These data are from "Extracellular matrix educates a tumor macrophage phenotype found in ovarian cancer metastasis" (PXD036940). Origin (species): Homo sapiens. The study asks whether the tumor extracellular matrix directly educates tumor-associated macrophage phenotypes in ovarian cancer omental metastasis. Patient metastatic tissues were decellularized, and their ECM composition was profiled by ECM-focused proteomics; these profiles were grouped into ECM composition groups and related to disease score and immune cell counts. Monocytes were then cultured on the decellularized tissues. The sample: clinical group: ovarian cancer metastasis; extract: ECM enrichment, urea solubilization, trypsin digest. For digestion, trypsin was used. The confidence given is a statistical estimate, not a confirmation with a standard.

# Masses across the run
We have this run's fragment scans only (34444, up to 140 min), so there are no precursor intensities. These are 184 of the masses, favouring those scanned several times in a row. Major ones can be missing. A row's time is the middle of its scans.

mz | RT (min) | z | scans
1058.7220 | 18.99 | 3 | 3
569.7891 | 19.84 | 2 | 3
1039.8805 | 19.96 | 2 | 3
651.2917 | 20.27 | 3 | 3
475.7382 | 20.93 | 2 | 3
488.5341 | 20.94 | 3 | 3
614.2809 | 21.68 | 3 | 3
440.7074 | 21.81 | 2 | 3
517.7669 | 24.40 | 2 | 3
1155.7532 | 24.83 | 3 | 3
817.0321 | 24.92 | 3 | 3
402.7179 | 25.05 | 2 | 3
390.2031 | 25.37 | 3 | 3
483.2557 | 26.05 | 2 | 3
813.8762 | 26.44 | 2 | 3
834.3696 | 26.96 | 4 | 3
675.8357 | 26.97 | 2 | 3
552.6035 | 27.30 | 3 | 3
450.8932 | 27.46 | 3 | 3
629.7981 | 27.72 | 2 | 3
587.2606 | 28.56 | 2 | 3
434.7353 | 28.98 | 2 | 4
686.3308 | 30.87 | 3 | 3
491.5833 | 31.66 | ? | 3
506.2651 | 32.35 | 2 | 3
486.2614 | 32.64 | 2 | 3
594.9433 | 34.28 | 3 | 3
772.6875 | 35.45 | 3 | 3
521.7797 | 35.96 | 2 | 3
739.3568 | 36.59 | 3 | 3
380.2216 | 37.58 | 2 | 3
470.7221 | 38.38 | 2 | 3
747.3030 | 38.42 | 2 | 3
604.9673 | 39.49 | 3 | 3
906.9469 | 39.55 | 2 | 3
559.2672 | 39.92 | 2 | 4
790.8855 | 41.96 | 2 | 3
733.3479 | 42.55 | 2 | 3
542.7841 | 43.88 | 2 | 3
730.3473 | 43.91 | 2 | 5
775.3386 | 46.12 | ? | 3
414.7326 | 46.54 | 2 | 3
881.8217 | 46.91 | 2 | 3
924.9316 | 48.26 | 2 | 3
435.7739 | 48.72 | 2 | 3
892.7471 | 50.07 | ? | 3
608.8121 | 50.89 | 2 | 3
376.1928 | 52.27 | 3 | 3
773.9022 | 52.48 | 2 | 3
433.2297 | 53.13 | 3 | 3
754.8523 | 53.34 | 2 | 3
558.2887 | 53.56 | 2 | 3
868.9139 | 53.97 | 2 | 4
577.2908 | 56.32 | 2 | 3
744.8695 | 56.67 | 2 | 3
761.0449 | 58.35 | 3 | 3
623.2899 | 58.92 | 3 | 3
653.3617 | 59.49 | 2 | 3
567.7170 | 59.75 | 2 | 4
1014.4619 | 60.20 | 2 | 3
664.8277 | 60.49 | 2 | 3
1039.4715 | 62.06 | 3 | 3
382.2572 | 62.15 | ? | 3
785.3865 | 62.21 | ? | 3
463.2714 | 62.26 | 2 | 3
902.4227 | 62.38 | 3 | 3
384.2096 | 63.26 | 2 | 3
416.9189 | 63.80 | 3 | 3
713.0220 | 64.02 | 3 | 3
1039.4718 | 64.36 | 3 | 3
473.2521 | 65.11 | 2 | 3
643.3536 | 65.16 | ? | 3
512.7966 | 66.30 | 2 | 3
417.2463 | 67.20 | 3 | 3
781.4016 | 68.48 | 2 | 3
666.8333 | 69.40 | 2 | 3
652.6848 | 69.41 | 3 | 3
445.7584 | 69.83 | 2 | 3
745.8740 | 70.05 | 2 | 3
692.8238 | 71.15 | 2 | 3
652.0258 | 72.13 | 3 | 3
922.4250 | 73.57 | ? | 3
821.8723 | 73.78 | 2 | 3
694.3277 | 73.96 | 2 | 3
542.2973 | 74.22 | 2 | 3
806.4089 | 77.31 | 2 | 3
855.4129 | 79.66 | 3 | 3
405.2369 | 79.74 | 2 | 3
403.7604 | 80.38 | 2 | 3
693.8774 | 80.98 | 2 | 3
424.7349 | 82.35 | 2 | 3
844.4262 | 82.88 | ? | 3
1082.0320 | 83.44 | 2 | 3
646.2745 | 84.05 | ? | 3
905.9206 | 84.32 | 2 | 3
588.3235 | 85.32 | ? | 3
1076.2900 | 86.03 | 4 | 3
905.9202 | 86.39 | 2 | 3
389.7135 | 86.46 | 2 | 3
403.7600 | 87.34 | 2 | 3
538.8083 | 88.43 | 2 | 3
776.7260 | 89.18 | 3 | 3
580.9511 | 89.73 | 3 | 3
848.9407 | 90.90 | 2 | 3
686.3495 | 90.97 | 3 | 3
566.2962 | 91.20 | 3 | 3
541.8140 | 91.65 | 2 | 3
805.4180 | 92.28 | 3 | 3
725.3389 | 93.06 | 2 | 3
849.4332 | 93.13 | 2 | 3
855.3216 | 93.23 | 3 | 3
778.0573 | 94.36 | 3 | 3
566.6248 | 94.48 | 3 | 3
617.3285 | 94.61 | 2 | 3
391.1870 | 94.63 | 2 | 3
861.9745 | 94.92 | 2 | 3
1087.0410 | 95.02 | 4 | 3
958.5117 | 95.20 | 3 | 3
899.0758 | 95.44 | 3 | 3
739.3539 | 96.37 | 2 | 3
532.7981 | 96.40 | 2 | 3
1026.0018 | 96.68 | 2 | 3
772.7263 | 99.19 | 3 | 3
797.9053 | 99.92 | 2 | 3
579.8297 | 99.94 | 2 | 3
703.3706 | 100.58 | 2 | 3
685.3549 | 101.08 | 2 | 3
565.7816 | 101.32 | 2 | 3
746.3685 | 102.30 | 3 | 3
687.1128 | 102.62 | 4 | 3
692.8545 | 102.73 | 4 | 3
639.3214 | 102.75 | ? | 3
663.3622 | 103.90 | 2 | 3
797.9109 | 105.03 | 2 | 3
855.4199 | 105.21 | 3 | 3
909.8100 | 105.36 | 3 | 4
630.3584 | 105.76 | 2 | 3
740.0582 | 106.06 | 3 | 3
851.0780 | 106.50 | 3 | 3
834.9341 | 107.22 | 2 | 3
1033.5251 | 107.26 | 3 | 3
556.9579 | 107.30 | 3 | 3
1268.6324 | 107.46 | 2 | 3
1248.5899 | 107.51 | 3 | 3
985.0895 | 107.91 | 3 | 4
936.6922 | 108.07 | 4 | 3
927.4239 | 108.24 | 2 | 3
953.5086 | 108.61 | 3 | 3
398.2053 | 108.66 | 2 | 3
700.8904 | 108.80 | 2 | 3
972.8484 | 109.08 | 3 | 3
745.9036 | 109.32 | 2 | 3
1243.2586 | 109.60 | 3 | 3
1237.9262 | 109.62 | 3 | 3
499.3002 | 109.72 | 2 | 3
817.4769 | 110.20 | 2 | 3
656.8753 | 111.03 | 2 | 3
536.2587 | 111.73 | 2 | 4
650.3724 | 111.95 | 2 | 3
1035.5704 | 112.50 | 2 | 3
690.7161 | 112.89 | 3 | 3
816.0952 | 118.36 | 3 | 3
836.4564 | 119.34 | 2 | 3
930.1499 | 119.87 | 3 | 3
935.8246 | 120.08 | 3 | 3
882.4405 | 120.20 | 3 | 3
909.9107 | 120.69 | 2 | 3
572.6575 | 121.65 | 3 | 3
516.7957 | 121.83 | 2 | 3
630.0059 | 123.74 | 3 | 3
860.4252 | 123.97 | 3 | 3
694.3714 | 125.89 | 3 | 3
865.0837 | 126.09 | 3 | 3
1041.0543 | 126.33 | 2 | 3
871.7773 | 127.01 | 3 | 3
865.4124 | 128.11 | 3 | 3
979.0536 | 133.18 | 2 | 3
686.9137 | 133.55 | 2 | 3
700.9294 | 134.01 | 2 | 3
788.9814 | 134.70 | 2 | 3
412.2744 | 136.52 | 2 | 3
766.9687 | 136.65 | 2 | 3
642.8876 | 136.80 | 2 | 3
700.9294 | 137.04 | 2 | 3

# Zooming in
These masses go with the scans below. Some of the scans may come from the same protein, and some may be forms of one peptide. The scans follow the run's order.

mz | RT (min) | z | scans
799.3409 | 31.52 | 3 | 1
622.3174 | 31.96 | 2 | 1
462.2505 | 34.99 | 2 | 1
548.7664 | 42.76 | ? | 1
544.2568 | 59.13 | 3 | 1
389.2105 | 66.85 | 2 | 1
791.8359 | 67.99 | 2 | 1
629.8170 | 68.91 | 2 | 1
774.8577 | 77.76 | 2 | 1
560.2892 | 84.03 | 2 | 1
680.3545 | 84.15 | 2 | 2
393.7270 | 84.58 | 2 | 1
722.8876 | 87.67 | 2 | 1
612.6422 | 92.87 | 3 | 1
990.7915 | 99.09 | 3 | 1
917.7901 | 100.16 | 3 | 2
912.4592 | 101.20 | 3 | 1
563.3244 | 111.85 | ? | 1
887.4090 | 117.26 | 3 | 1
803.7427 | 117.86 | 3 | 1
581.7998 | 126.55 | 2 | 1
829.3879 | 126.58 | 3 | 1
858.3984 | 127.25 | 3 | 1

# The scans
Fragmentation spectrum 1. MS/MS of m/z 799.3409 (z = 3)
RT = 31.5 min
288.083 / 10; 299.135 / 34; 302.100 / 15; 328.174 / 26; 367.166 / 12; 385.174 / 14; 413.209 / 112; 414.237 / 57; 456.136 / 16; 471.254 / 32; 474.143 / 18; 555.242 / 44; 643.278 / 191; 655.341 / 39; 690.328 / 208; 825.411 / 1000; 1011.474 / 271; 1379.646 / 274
Fragment matches: 825.411 [y9]; 1379.646 [y15]; 1011.474 [y11]; 690.328 [y15++]; 413.209 [y9++]; 414.237 [y4]; 555.242 [internal P[+15.9949]GPTGE]; 655.341 [y7]; 299.135 [internal P[+15.9949]GQ]; 471.254 [y5]; 328.174 [y7++]; 474.143 [b5]; 456.136 [b5-H2O]; 302.100 [internal DGE]; 385.174 [internal PTGE]; 288.083 [b3]
Candidate: GDDGEP[+15.9949]GQTGSP[+15.9949]GPTGEP[+15.9949]GPSGPP[+15.9949]GK
Estimated confidence: 35%
Could also be: another sequence or form (65%)
Protein: Collagen alpha-1(V) chain (COL5A1, P20908), if the peptide is right

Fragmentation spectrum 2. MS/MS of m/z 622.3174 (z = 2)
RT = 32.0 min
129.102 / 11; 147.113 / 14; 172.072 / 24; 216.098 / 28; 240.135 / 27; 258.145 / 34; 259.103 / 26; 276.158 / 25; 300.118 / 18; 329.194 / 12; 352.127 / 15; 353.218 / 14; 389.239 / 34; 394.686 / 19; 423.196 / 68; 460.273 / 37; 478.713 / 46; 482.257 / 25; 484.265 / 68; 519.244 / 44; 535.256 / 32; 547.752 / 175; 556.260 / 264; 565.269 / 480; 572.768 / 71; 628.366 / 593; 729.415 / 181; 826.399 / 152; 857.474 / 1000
Fragment matches: 857.474 [y9]; 628.366 [y6]; 729.415 [y7]; 484.265 [y10-H2O++]; 460.273 [y4]; 258.145 [y2-H2O]; 389.239 [y3]; 216.098 [internal SQ]; 240.135 [internal PAA]; 259.103 [b3]; 276.158 [y2]; 172.072 [b2]; 147.113 [y1]; 353.218 [internal PAAI]; 129.102 [y1-H2O]
Candidate: GNSQGATPAAIEK
Estimated confidence: 99%
Protein: Collagen alpha-1(VI) chain (COL6A1, P12109)

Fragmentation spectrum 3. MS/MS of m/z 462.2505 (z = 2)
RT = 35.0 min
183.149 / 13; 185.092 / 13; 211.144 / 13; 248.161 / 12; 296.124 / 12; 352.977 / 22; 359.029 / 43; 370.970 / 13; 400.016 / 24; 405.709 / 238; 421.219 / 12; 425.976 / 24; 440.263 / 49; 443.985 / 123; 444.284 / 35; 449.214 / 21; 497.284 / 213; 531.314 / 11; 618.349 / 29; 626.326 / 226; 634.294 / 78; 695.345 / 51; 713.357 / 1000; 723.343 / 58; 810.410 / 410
Fragment matches: 713.357 [y7]; 810.410 [y8]; 405.709 [y8++]; 626.326 [y6]; 497.284 [y5]; 695.345 [y7-H2O]; 440.263 [y4]; 211.144 [b2]; 185.092 [internal PS]; 183.149 [a2]
Candidate: LPSEGPRPA
Estimated confidence: 99%
Protein: Flavin reductase (NADPH) (BLVRB, P30043)

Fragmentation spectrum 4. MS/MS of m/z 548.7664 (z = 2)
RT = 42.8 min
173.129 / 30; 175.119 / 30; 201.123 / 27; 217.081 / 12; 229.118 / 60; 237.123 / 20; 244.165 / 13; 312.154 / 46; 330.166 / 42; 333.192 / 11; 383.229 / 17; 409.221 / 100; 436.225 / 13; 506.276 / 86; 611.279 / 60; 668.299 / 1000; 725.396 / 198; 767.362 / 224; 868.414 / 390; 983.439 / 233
Fragment matches: 668.299 [y6]; 868.414 [y8]; 983.439 [y9]; 767.362 [y7]; 409.221 [y3]; 611.279 [y5]; 229.118 [b2]; 312.154 [b3-H2O]; 330.166 [b3]; 175.119 [y1]; 201.123 [a2]; 217.081 [internal DT]
Candidate: LDTVGSDAYR
Estimated confidence: 99%
Protein: Prostaglandin F2 receptor negative regulator (PTGFRN, Q9P2B2)

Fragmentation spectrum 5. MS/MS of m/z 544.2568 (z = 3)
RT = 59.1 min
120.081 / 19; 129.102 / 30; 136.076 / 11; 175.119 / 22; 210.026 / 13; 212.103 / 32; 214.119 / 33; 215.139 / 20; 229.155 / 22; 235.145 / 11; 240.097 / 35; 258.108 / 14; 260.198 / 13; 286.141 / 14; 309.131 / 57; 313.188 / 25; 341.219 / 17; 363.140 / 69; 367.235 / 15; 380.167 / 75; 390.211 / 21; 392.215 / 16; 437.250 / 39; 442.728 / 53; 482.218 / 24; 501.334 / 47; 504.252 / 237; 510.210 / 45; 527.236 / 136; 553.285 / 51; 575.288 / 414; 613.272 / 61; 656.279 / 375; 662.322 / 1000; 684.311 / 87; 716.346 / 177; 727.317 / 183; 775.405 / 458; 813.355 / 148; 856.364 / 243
Fragment matches: 662.322 [y6]; 775.405 [y7]; 575.288 [y5]; 656.279 [b5]; 856.364 [b7]; 504.252 [y4]; 727.317 [b6]; 527.236 [b4]; 380.167 [b3]; 363.140 [b3-NH3]; 309.131 [b2]; 510.210 [b4-NH3]; 175.119 [y1]; 390.211 [y3]; 120.081 [immonium F]
Candidate: [+43.0058]-HQAFEAELSANQSR
Estimated confidence: 90%
Protein: Spectrin alpha chain, non-erythrocytic 1 (SPTAN1, Q13813)

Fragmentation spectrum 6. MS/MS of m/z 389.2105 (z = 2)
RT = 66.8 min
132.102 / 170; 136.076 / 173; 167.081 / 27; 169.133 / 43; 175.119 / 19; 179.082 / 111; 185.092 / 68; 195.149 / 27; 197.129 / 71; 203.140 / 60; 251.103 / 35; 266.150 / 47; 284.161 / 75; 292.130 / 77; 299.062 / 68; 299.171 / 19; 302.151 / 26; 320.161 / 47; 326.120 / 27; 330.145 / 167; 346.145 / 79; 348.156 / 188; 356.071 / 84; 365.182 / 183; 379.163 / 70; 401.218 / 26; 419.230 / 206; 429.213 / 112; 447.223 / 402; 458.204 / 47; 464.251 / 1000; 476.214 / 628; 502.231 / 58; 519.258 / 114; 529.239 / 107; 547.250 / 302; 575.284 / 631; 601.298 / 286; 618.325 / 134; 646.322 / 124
Fragment matches: 575.284 [b5]; 476.214 [internal PSYQ]; 447.223 [b4]; 547.250 [internal PSYQA]; 419.230 [a4]; 348.156 [internal PSY]; 136.076 [immonium Y]; 132.102 [y1]; 330.145 [internal PSY-H2O]; 618.325 [a6]; 646.322 [b6]; 429.213 [b4-H2O]; 284.161 [b3]; 197.129 [b2]; 379.163 [internal SYQ]; 203.140 [y2]; 266.150 [b3-H2O]; 169.133 [a2]
Candidate: VPSYQAL
Estimated confidence: 90%
Protein: Collagen alpha-1(VI) chain (COL6A1, P12109)

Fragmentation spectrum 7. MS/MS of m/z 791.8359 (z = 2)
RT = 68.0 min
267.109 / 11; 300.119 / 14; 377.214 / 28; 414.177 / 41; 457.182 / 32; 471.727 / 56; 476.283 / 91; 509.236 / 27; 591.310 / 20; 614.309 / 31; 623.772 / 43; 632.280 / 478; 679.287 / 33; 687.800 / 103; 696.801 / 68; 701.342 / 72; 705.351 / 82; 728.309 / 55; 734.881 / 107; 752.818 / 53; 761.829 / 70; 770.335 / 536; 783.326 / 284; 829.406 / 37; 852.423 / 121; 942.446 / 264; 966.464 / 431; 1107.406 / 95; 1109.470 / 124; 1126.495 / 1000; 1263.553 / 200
Fragment matches: 1126.495 [y9]; 632.280 [y10++]; 966.464 [y8]; 783.326 [precursor-NH3++]; 1263.553 [y10]; 1109.470 [y9-NH3]; 852.423 [y7]; 687.800 [y11-H2O++]; 476.283 [y4]; 705.351 [y6]; 696.801 [y11++]; 623.772 [y10-NH3++]; 457.182 [b3]; 377.214 [y3]; 591.310 [y5]; 267.109 [internal EH]
Candidate: [+43.0058]-FEHC[+57.0215]NFNDVTTR
Estimated confidence: 85%
Could also be: another sequence or form (15%)
Protein: CD59 glycoprotein (CD59, P13987)

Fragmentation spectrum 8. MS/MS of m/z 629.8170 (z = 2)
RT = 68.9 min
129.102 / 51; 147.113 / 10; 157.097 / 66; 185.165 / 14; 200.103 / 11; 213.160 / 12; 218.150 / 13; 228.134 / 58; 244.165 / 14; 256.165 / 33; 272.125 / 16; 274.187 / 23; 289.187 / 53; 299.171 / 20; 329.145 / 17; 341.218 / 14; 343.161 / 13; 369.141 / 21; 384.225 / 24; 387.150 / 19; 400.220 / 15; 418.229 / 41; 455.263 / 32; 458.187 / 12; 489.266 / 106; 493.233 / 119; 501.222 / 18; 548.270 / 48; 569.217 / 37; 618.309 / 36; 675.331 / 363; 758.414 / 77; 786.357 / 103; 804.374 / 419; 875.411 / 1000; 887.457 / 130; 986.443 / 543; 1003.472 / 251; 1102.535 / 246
Fragment matches: 875.411 [y9]; 986.443 [y10-NH3]; 804.374 [y8]; 675.331 [y7]; 1003.472 [y10]; 1102.535 [y11]; 493.233 [y10-H2O++]; 489.266 [y5]; 786.357 [y8-H2O]; 157.097 [b1]; 228.134 [internal VQ]; 289.187 [y3]; 129.102 [a1]; 418.229 [y4]; 618.309 [y6]; 256.165 [b2]; 455.263 [b4]; 384.225 [b3]; 299.171 [internal VQA]; 387.150 [internal AEGE]; 329.145 [internal QAE]; 272.125 [internal AEA]; 400.220 [y4-H2O]; 218.150 [y2]; 343.161 [internal AEAA]; 200.103 [internal QA]; 147.113 [y1]
Candidate: [+43.0058]-IVQAEGEAEAAK
Estimated confidence: 85%
Could also be: another sequence or form (15%)
Protein: Prohibitin-2 (PHB2, Q99623)

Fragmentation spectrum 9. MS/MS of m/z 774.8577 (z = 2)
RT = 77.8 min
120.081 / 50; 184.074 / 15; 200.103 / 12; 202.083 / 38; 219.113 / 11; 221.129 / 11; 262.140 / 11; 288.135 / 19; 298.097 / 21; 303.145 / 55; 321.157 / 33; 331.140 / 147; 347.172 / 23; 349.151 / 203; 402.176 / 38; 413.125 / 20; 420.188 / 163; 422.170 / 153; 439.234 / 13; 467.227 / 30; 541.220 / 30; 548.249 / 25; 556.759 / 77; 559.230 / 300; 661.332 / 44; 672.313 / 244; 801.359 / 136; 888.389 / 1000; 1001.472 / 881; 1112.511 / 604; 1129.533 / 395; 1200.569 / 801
Fragment matches: 888.389 [y7]; 1001.472 [y8]; 1200.569 [y10]; 1112.511 [y9-NH3]; 1129.533 [y9]; 559.230 [y4]; 672.313 [y5]; 349.151 [b3]; 420.188 [b4]; 422.170 [y3]; 331.140 [b3-H2O]; 801.359 [y6]; 556.759 [y9-NH3++]; 120.081 [immonium F]; 661.332 [b6]; 402.176 [b4-H2O]; 202.083 [b2]; 321.157 [a3]; 541.220 [y4-H2O]; 467.227 [internal SELH]; 548.249 [b5]; 347.172 [internal FAQ]; 298.097 [internal HC[+57.0215]]; 413.125 [internal HC[+57.0215]D]; 184.074 [b2-H2O]; 200.103 [internal AQ]; 262.140 [y2]; 219.113 [internal FA]
Candidate: [+43.0058]-GTFAQLSELHC[+57.0215]DK
Estimated confidence: 80%
Could also be: another sequence or form (20%)
Protein: Hemoglobin subunit gamma-2 (HBG2, P69892) (or a close relative), if the peptide is right

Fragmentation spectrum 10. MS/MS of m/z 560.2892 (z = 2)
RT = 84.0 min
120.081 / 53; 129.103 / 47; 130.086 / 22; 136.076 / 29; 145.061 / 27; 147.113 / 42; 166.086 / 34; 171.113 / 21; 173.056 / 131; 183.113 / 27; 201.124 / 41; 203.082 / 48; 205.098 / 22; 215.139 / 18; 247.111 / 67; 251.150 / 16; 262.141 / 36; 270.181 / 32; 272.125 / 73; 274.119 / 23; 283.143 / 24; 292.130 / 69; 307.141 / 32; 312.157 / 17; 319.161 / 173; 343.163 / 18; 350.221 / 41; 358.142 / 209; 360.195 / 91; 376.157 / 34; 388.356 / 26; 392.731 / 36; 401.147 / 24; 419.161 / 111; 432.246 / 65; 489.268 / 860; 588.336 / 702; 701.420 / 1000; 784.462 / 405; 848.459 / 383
Fragment matches: 701.420 [y7]; 489.268 [y5]; 588.336 [y6]; 784.462 [y8-CH4SO]; 848.459 [y8]; 319.161 [y3]; 173.056 [b1]; 419.161 [b3]; 360.195 [internal VM[+15.9949]L]; 272.125 [b2]; 247.111 [internal VM[+15.9949]]; 432.246 [y4]; 129.103 [y1-H2O]; 147.113 [y1]; 262.141 [y2]; 270.181 [internal LVG]; 145.061 [a1]; 401.147 [b3-H2O]; 130.086 [y1-NH3]; 171.113 [internal GI]; 343.163 [internal GIGD]
Candidate: [+43.0058]-EVM[+15.9949]LVGIGDK
Estimated confidence: 90%
Protein: ATP synthase F(1) complex subunit gamma, mitochondrial (ATP5F1C, P36542)

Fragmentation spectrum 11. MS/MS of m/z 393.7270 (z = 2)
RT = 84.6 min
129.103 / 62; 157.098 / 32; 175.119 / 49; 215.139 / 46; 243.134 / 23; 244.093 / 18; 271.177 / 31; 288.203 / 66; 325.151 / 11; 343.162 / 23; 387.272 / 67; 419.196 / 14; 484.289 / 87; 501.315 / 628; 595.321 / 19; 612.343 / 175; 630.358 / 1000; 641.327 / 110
Fragment matches: 630.358 [y6]; 288.203 [y2]; 129.103 [a1]; 175.119 [y1]; 157.098 [b1]; 271.177 [y2-NH3]; 343.162 [internal GGDL]
Candidate: [+43.0058]-LGGDLLR
Estimated confidence: 90%
Protein: Integrin beta-2 (ITGB2, P05107)

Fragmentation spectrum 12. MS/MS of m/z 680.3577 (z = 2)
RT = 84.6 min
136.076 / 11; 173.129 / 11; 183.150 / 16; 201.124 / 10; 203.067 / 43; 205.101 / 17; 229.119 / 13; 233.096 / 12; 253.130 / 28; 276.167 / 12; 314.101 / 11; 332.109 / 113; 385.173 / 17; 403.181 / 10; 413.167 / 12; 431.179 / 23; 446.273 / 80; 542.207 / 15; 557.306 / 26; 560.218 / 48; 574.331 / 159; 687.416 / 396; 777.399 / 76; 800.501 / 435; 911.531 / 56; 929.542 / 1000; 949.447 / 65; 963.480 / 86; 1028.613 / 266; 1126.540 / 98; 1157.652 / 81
Fragment matches: 929.542 [y8]; 800.501 [y7]; 687.416 [y6]; 1028.613 [y9]; 574.331 [y5]; 332.109 [b3]; 1157.652 [y10]; 446.273 [y4]; 911.531 [y8-H2O]; 560.218 [b5]; 203.067 [b2]; 557.306 [y5-NH3]; 431.179 [b4]; 542.207 [b5-H2O]; 229.119 [internal EV]; 413.167 [b4-H2O]; 276.167 [y2]; 314.101 [b3-H2O]; 201.124 [internal EV-CO]; 403.181 [a4]
Candidate: SDEVEIIQGLTR
Estimated confidence: 99%
Protein: Collagen alpha-1(VI) chain (COL6A1, P12109)

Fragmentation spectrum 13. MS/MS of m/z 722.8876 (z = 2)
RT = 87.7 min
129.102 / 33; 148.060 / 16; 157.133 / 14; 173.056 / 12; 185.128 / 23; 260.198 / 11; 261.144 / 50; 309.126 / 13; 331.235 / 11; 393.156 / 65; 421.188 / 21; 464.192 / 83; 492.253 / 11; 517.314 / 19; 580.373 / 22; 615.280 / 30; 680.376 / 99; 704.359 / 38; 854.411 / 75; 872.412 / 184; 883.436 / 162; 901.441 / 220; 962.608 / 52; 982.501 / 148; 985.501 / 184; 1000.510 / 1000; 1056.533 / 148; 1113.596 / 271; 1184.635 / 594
Fragment matches: 1000.510 [b10]; 1184.635 [b12]; 1113.596 [b11]; 901.441 [b9]; 883.436 [b9-H2O]; 982.501 [b10-H2O]; 261.144 [y2]; 615.280 [internal PPTFGD]; 185.128 [internal IA]; 148.060 [y1]; 157.133 [internal IA-CO]; 173.056 [internal GD]
Candidate: KPPTFGDASVIALE
Estimated confidence: 90%
Protein: ATP synthase F(1) complex subunit gamma, mitochondrial (ATP5F1C, P36542)

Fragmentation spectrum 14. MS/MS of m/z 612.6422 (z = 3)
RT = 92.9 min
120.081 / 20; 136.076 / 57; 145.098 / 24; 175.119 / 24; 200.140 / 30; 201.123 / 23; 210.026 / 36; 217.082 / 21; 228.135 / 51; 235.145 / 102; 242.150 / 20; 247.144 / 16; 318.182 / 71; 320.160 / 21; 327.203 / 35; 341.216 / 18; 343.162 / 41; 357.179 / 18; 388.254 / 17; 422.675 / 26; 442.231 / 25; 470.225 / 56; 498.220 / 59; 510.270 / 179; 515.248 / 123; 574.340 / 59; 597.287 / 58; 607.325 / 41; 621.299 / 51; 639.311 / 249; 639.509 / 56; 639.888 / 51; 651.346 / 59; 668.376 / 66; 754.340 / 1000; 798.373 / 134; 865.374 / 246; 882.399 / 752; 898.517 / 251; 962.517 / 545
Fragment matches: 754.340 [y6]; 882.399 [y7]; 639.311 [y5]; 865.374 [y7-NH3]; 510.270 [y4]; 515.248 [b5]; 498.220 [b5-NH3]; 597.287 [b6-NH3]; 621.299 [y5-H2O]; 228.135 [internal NL]; 343.162 [internal DNL]; 327.203 [internal NLV]; 200.140 [internal NL-CO]; 442.231 [internal DNLV]; 145.098 [a2]; 175.119 [y1]; 320.160 [y5++]; 217.082 [internal ES]; 120.081 [immonium F]; 242.150 [internal LQ]; 357.179 [internal LQD]
Candidate: TADNLVLNLQDESFTR
Estimated confidence: 90%
Protein: Prohibitin-2 (PHB2, Q99623)

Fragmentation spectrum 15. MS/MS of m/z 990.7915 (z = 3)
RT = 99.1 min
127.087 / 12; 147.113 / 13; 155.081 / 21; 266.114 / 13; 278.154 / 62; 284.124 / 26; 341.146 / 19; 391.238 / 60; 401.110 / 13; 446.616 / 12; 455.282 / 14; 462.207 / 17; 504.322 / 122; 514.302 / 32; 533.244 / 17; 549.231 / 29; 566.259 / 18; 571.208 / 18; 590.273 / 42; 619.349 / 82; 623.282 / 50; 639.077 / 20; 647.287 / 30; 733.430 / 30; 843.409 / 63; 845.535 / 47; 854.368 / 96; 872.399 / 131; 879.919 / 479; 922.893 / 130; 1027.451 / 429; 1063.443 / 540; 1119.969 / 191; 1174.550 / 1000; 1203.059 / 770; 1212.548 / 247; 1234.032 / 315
Fragment matches: 1174.550 [y21++]; 1203.059 [y22++]; 879.919 [y15++]; 1027.451 [b11]; 1234.032 [b24++]; 1212.548 [b13]; 1119.969 [b22++]; 872.399 [b10-H2O]; 504.322 [y4]; 854.368 [b18++]; 619.349 [y5]; 278.154 [y2]; 391.238 [y3]; 623.282 [b7]; 590.273 [internal PP[+15.9949]GHQG]; 549.231 [b6-NH3]; 284.124 [b3]; 155.081 [b2]; 341.146 [b4]; 566.259 [b6]; 533.244 [internal PP[+15.9949]GHQ]; 147.113 [y1]; 266.114 [b3-H2O]; 127.087 [a2]
Candidate: GPEGPQGPP[+15.9949]GHQGP[+15.9949]P[+15.9949]GPDEC[+57.0215]EILDIIMK
Estimated confidence: 35%
Could also be: GPEGPQGPP[+15.9949]GHQGPP[+15.9949]GP[+15.9949]DEC[+57.0215]EILDIIMK (35%); another sequence or form (30%)
Protein: Collagen alpha-1(VI) chain (COL6A1, P12109), if the peptide is right

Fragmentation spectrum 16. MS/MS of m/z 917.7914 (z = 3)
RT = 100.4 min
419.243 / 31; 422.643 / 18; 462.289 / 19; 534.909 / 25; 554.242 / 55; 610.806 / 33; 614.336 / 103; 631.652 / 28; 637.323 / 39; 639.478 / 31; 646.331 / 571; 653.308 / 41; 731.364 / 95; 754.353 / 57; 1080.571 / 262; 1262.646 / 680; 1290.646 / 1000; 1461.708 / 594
Fragment matches: 1290.646 [b14]; 1262.646 [a14]; 1461.708 [y13]; 646.331 [y11++]; 614.336 [y11-CH4SO++]; 731.364 [y13++]; 419.243 [y3]
Candidate: GPP[+15.9949]GRP[+15.9949]GLP[+15.9949]GADGLP[+15.9949]GP[+15.9949]PGTM[+15.9949]LMLPFR
Estimated confidence: 15%
Could also be: GP[+15.9949]P[+15.9949]GRP[+15.9949]GLPGADGLP[+15.9949]GPP[+15.9949]GTM[+15.9949]LMLPFR (15%); GP[+15.9949]P[+15.9949]GRP[+15.9949]GLPGADGLP[+15.9949]GP[+15.9949]P[+15.9949]GTMLMLPFR (5%); another sequence or form (65%)
Protein: Collagen alpha-1(V) chain (COL5A1, P20908) (or a close relative), if the peptide is right

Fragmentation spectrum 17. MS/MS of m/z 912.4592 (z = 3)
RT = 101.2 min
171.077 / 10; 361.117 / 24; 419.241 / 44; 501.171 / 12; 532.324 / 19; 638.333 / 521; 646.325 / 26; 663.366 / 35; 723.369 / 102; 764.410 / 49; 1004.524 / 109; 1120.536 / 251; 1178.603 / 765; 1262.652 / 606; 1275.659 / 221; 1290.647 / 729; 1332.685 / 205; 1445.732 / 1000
Fragment matches: 1445.732 [y13]; 1178.603 [y10]; 1290.647 [b14]; 1262.652 [a14]; 638.333 [y11++]; 1120.536 [b12]; 1275.659 [y11]; 1332.685 [y12]; 723.369 [y13++]; 764.410 [b8]; 419.241 [y3]; 663.366 [y5]; 532.324 [y4]; 171.077 [b2]
Candidate: GP[+15.9949]PGRP[+15.9949]GLP[+15.9949]GADGLP[+15.9949]GPP[+15.9949]GTMLMLPFR
Estimated confidence: 25%
Could also be: GPP[+15.9949]GRP[+15.9949]GLP[+15.9949]GADGLP[+15.9949]GPPGTM[+15.9949]LMLPFR (5%); another sequence or form (70%)
Protein: Collagen alpha-1(V) chain (COL5A1, P20908) (or a close relative), if the peptide is right

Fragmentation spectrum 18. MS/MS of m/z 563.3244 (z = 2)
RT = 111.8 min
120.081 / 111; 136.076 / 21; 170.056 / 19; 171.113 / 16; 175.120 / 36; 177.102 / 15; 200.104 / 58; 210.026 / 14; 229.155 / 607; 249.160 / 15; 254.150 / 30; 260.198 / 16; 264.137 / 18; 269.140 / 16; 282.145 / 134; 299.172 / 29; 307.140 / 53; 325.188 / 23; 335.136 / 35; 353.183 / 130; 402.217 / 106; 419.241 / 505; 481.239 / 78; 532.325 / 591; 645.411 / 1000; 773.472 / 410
Fragment matches: 645.411 [y5]; 532.325 [y4]; 419.241 [y3]; 773.472 [y6]; 282.145 [b3]; 353.183 [b4]; 120.081 [immonium F]; 402.217 [y3-NH3]; 481.239 [b5]; 200.104 [internal AQ]; 175.120 [y1]; 254.150 [a3]; 299.172 [internal VAQ]; 325.188 [a4]; 264.137 [b3-H2O]; 171.113 [internal AV]
Candidate: [-17.0265]-QAVAQILPFR
Estimated confidence: 99%
Protein: GDH/6PGL endoplasmic bifunctional protein (H6PD, O95479)

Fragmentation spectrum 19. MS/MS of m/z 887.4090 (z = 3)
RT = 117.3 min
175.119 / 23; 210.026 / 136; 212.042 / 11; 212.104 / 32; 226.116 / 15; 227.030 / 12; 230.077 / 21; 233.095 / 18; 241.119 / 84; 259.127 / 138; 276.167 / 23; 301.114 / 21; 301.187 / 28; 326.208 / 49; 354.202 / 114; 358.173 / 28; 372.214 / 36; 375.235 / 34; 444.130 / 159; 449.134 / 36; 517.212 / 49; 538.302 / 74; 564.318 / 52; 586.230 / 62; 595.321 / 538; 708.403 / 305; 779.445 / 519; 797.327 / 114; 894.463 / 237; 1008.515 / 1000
Fragment matches: 1008.515 [y9]; 595.321 [y5]; 779.445 [y7]; 708.403 [y6]; 894.463 [y8]; 538.302 [y4]; 449.134 [internal DAM[+15.9949]D]; 375.235 [y3]; 212.104 [b3-H2O]; 276.167 [y2]; 175.119 [y1]; 230.077 [internal ND]; 301.114 [internal NDA]
Candidate: ASAVDAM[+15.9949]DFINDATDVNDALGYVTR
Estimated confidence: 90%
Protein: Collagen alpha-1(VI) chain (COL6A1, P12109)

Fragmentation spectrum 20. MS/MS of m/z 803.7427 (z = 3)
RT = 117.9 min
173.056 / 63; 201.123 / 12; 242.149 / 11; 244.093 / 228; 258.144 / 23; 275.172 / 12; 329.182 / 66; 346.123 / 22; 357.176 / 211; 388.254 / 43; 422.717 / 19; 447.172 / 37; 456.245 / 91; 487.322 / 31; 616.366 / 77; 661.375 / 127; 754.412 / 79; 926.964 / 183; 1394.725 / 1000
Fragment matches: 1394.725 [y12]; 244.093 [b2]; 357.176 [b3]; 926.964 [y16++]; 456.245 [b4]; 754.412 [y13++]; 616.366 [y5]; 329.182 [a3]; 173.056 [b1]; 388.254 [y3]; 447.172 [internal TSEE]; 487.322 [y4]; 258.144 [y2-NH3]; 346.123 [internal SEE]; 201.123 [internal VT]; 275.172 [y2]; 242.149 [internal LQ]
Candidate: [+43.0058]-EAIVTSEELGQDLEHVEVLQK
Estimated confidence: 90%
Protein: Spectrin alpha chain, non-erythrocytic 1 (SPTAN1, Q13813)

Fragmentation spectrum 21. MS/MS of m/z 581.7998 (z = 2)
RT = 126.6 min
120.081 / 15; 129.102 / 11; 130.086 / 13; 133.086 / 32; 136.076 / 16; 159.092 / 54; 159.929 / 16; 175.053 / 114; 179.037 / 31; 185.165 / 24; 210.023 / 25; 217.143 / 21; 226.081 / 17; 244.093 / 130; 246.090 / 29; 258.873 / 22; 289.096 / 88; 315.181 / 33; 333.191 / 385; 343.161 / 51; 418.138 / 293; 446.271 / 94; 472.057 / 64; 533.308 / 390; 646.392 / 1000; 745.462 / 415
Fragment matches: 646.392 [y5]; 745.462 [y6]; 533.308 [y4]; 333.191 [y2]; 418.138 [b3]; 244.093 [internal NE]; 175.053 [b1]; 446.271 [y3]; 289.096 [b2]; 159.092 [immonium W]; 343.161 [internal NEV]; 315.181 [y2-H2O]; 226.081 [internal NE-H2O]; 130.086 [y1-NH3]; 129.102 [y1-H2O]
Candidate: [+43.0058]-MNEVISLWK
Estimated confidence: 90%
Protein: Spectrin alpha chain, non-erythrocytic 1 (SPTAN1, Q13813)

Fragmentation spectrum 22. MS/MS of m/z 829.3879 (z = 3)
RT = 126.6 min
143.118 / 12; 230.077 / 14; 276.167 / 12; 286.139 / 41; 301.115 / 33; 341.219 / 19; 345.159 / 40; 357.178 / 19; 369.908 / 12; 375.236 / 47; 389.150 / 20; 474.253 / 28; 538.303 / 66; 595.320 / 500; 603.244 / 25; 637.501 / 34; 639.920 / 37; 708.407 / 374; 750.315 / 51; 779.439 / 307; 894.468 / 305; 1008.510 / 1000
Compared with scan 19, this peptide measures about 174.06 Da lighter. Recurring here: that scan's y2, y3, y4, y5, y6, y7, y8 and y9.
Fragment matches: 1008.510 [y9]; 595.320 [y5]; 708.407 [y6]; 779.439 [y7]; 894.468 [y8]; 538.303 [y4]; 750.315 [b7]; 375.236 [y3]; 286.139 [b3]; 301.115 [internal NDA]; 603.244 [b6]; 357.178 [b4]; 230.077 [internal ND]; 276.167 [y2]; 143.118 [a2]
Candidate: AVDAMDFINDATDVNDALGYVTR
Estimated confidence: 99%
Protein: Collagen alpha-1(VI) chain (COL6A1, P12109)

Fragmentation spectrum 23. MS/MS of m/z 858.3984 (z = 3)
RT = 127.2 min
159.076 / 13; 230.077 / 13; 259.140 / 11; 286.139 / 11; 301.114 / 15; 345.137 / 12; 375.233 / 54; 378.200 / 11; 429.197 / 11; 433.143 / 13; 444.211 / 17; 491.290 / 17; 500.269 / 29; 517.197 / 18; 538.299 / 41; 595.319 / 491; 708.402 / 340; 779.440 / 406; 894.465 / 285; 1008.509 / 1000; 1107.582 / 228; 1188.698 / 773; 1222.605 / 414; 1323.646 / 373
Compared with scan 22, the neutral mass is about 87.03 Da heavier. The peaks in common include scan 22's y3, y4, y5, y6, y7, y8 and y9. Moved by the same mass: scan 22's b4 to 444.211 (b5 here).
Fragment matches: 1008.509 [y9]; 595.319 [y5]; 1222.605 [y11]; 779.440 [y7]; 1323.646 [y12]; 708.402 [y6]; 894.465 [y8]; 1107.582 [y10]; 375.233 [y3]; 538.299 [y4]; 444.211 [b5]; 301.114 [internal NDA]; 159.076 [b2]; 230.077 [internal ND]; 259.140 [y2-NH3]; 286.139 [internal AVD]
Candidate: SAVDAMDFINDATDVNDALGYVTR
Estimated confidence: 99%
Protein: Collagen alpha-1(VI) chain (COL6A1, P12109)

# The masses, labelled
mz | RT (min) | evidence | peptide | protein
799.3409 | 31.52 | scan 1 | GDDGEP[+15.9949]GQTGSP[+15.9949]GPTGEP[+15.9949]GPSGPP[+15.9949]GK (only a guess) | COL5A1, if the peptide is right
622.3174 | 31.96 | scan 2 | GNSQGATPAAIEK | COL6A1
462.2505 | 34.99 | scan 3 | LPSEGPRPA | BLVRB
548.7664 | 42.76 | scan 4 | LDTVGSDAYR | PTGFRN
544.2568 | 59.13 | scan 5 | [+43.0058]-HQAFEAELSANQSR | SPTAN1
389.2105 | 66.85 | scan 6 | VPSYQAL | COL6A1
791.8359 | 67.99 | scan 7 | [+43.0058]-FEHC[+57.0215]NFNDVTTR | CD59
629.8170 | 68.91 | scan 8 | [+43.0058]-IVQAEGEAEAAK | PHB2
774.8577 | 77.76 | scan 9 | [+43.0058]-GTFAQLSELHC[+57.0215]DK (uncertain) | HBG2 (or a close relative), if the peptide is right
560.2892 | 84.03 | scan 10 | [+43.0058]-EVM[+15.9949]LVGIGDK | ATP5F1C
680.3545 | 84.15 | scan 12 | SDEVEIIQGLTR | COL6A1
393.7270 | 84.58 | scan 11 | [+43.0058]-LGGDLLR | ITGB2
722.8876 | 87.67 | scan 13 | KPPTFGDASVIALE | ATP5F1C
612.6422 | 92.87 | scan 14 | TADNLVLNLQDESFTR | PHB2
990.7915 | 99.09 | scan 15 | GPEGPQGPP[+15.9949]GHQGP[+15.9949]P[+15.9949]GPDEC[+57.0215]EILDIIMK (only a guess) | COL6A1, if the peptide is right
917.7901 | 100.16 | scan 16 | GPP[+15.9949]GRP[+15.9949]GLP[+15.9949]GADGLP[+15.9949]GP[+15.9949]PGTM[+15.9949]LMLPFR (only a guess) | COL5A1 (or a close relative), if the peptide is right
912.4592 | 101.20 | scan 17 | GP[+15.9949]PGRP[+15.9949]GLP[+15.9949]GADGLP[+15.9949]GPP[+15.9949]GTMLMLPFR (only a guess) | COL5A1 (or a close relative), if the peptide is right
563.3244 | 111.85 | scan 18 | [-17.0265]-QAVAQILPFR | H6PD
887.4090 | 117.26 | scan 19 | ASAVDAM[+15.9949]DFINDATDVNDALGYVTR | COL6A1
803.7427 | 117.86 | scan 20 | [+43.0058]-EAIVTSEELGQDLEHVEVLQK | SPTAN1
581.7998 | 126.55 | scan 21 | [+43.0058]-MNEVISLWK | SPTAN1
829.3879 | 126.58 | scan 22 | AVDAMDFINDATDVNDALGYVTR | COL6A1
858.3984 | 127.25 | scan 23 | SAVDAMDFINDATDVNDALGYVTR | COL6A1

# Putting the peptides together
- Scans 2, 6, 12, 19, 22 and 23: 6 peptides of Collagen alpha-1(VI) chain (COL6A1, P12109). These scans cover residues 94-105, 901-925, 945-957 and 1006-1012 of its 1028 residues. Scan 15 may belong here too.
- Scans 5, 20 and 21: 3 peptides of Spectrin alpha chain, non-erythrocytic 1 (SPTAN1, Q13813). These scans cover residues 169-189, 614-627 and 653-661 of its 2472 residues.
- Scans 8 and 14: 2 peptides of Prohibitin-2 (PHB2, Q99623). These scans cover residues 225-236 and 274-289 of its 299 residues.
- Scans 10 and 13: 2 peptides of ATP synthase F(1) complex subunit gamma, mitochondrial (ATP5F1C, P36542). These scans cover residues 127-136 and 159-172 of its 298 residues.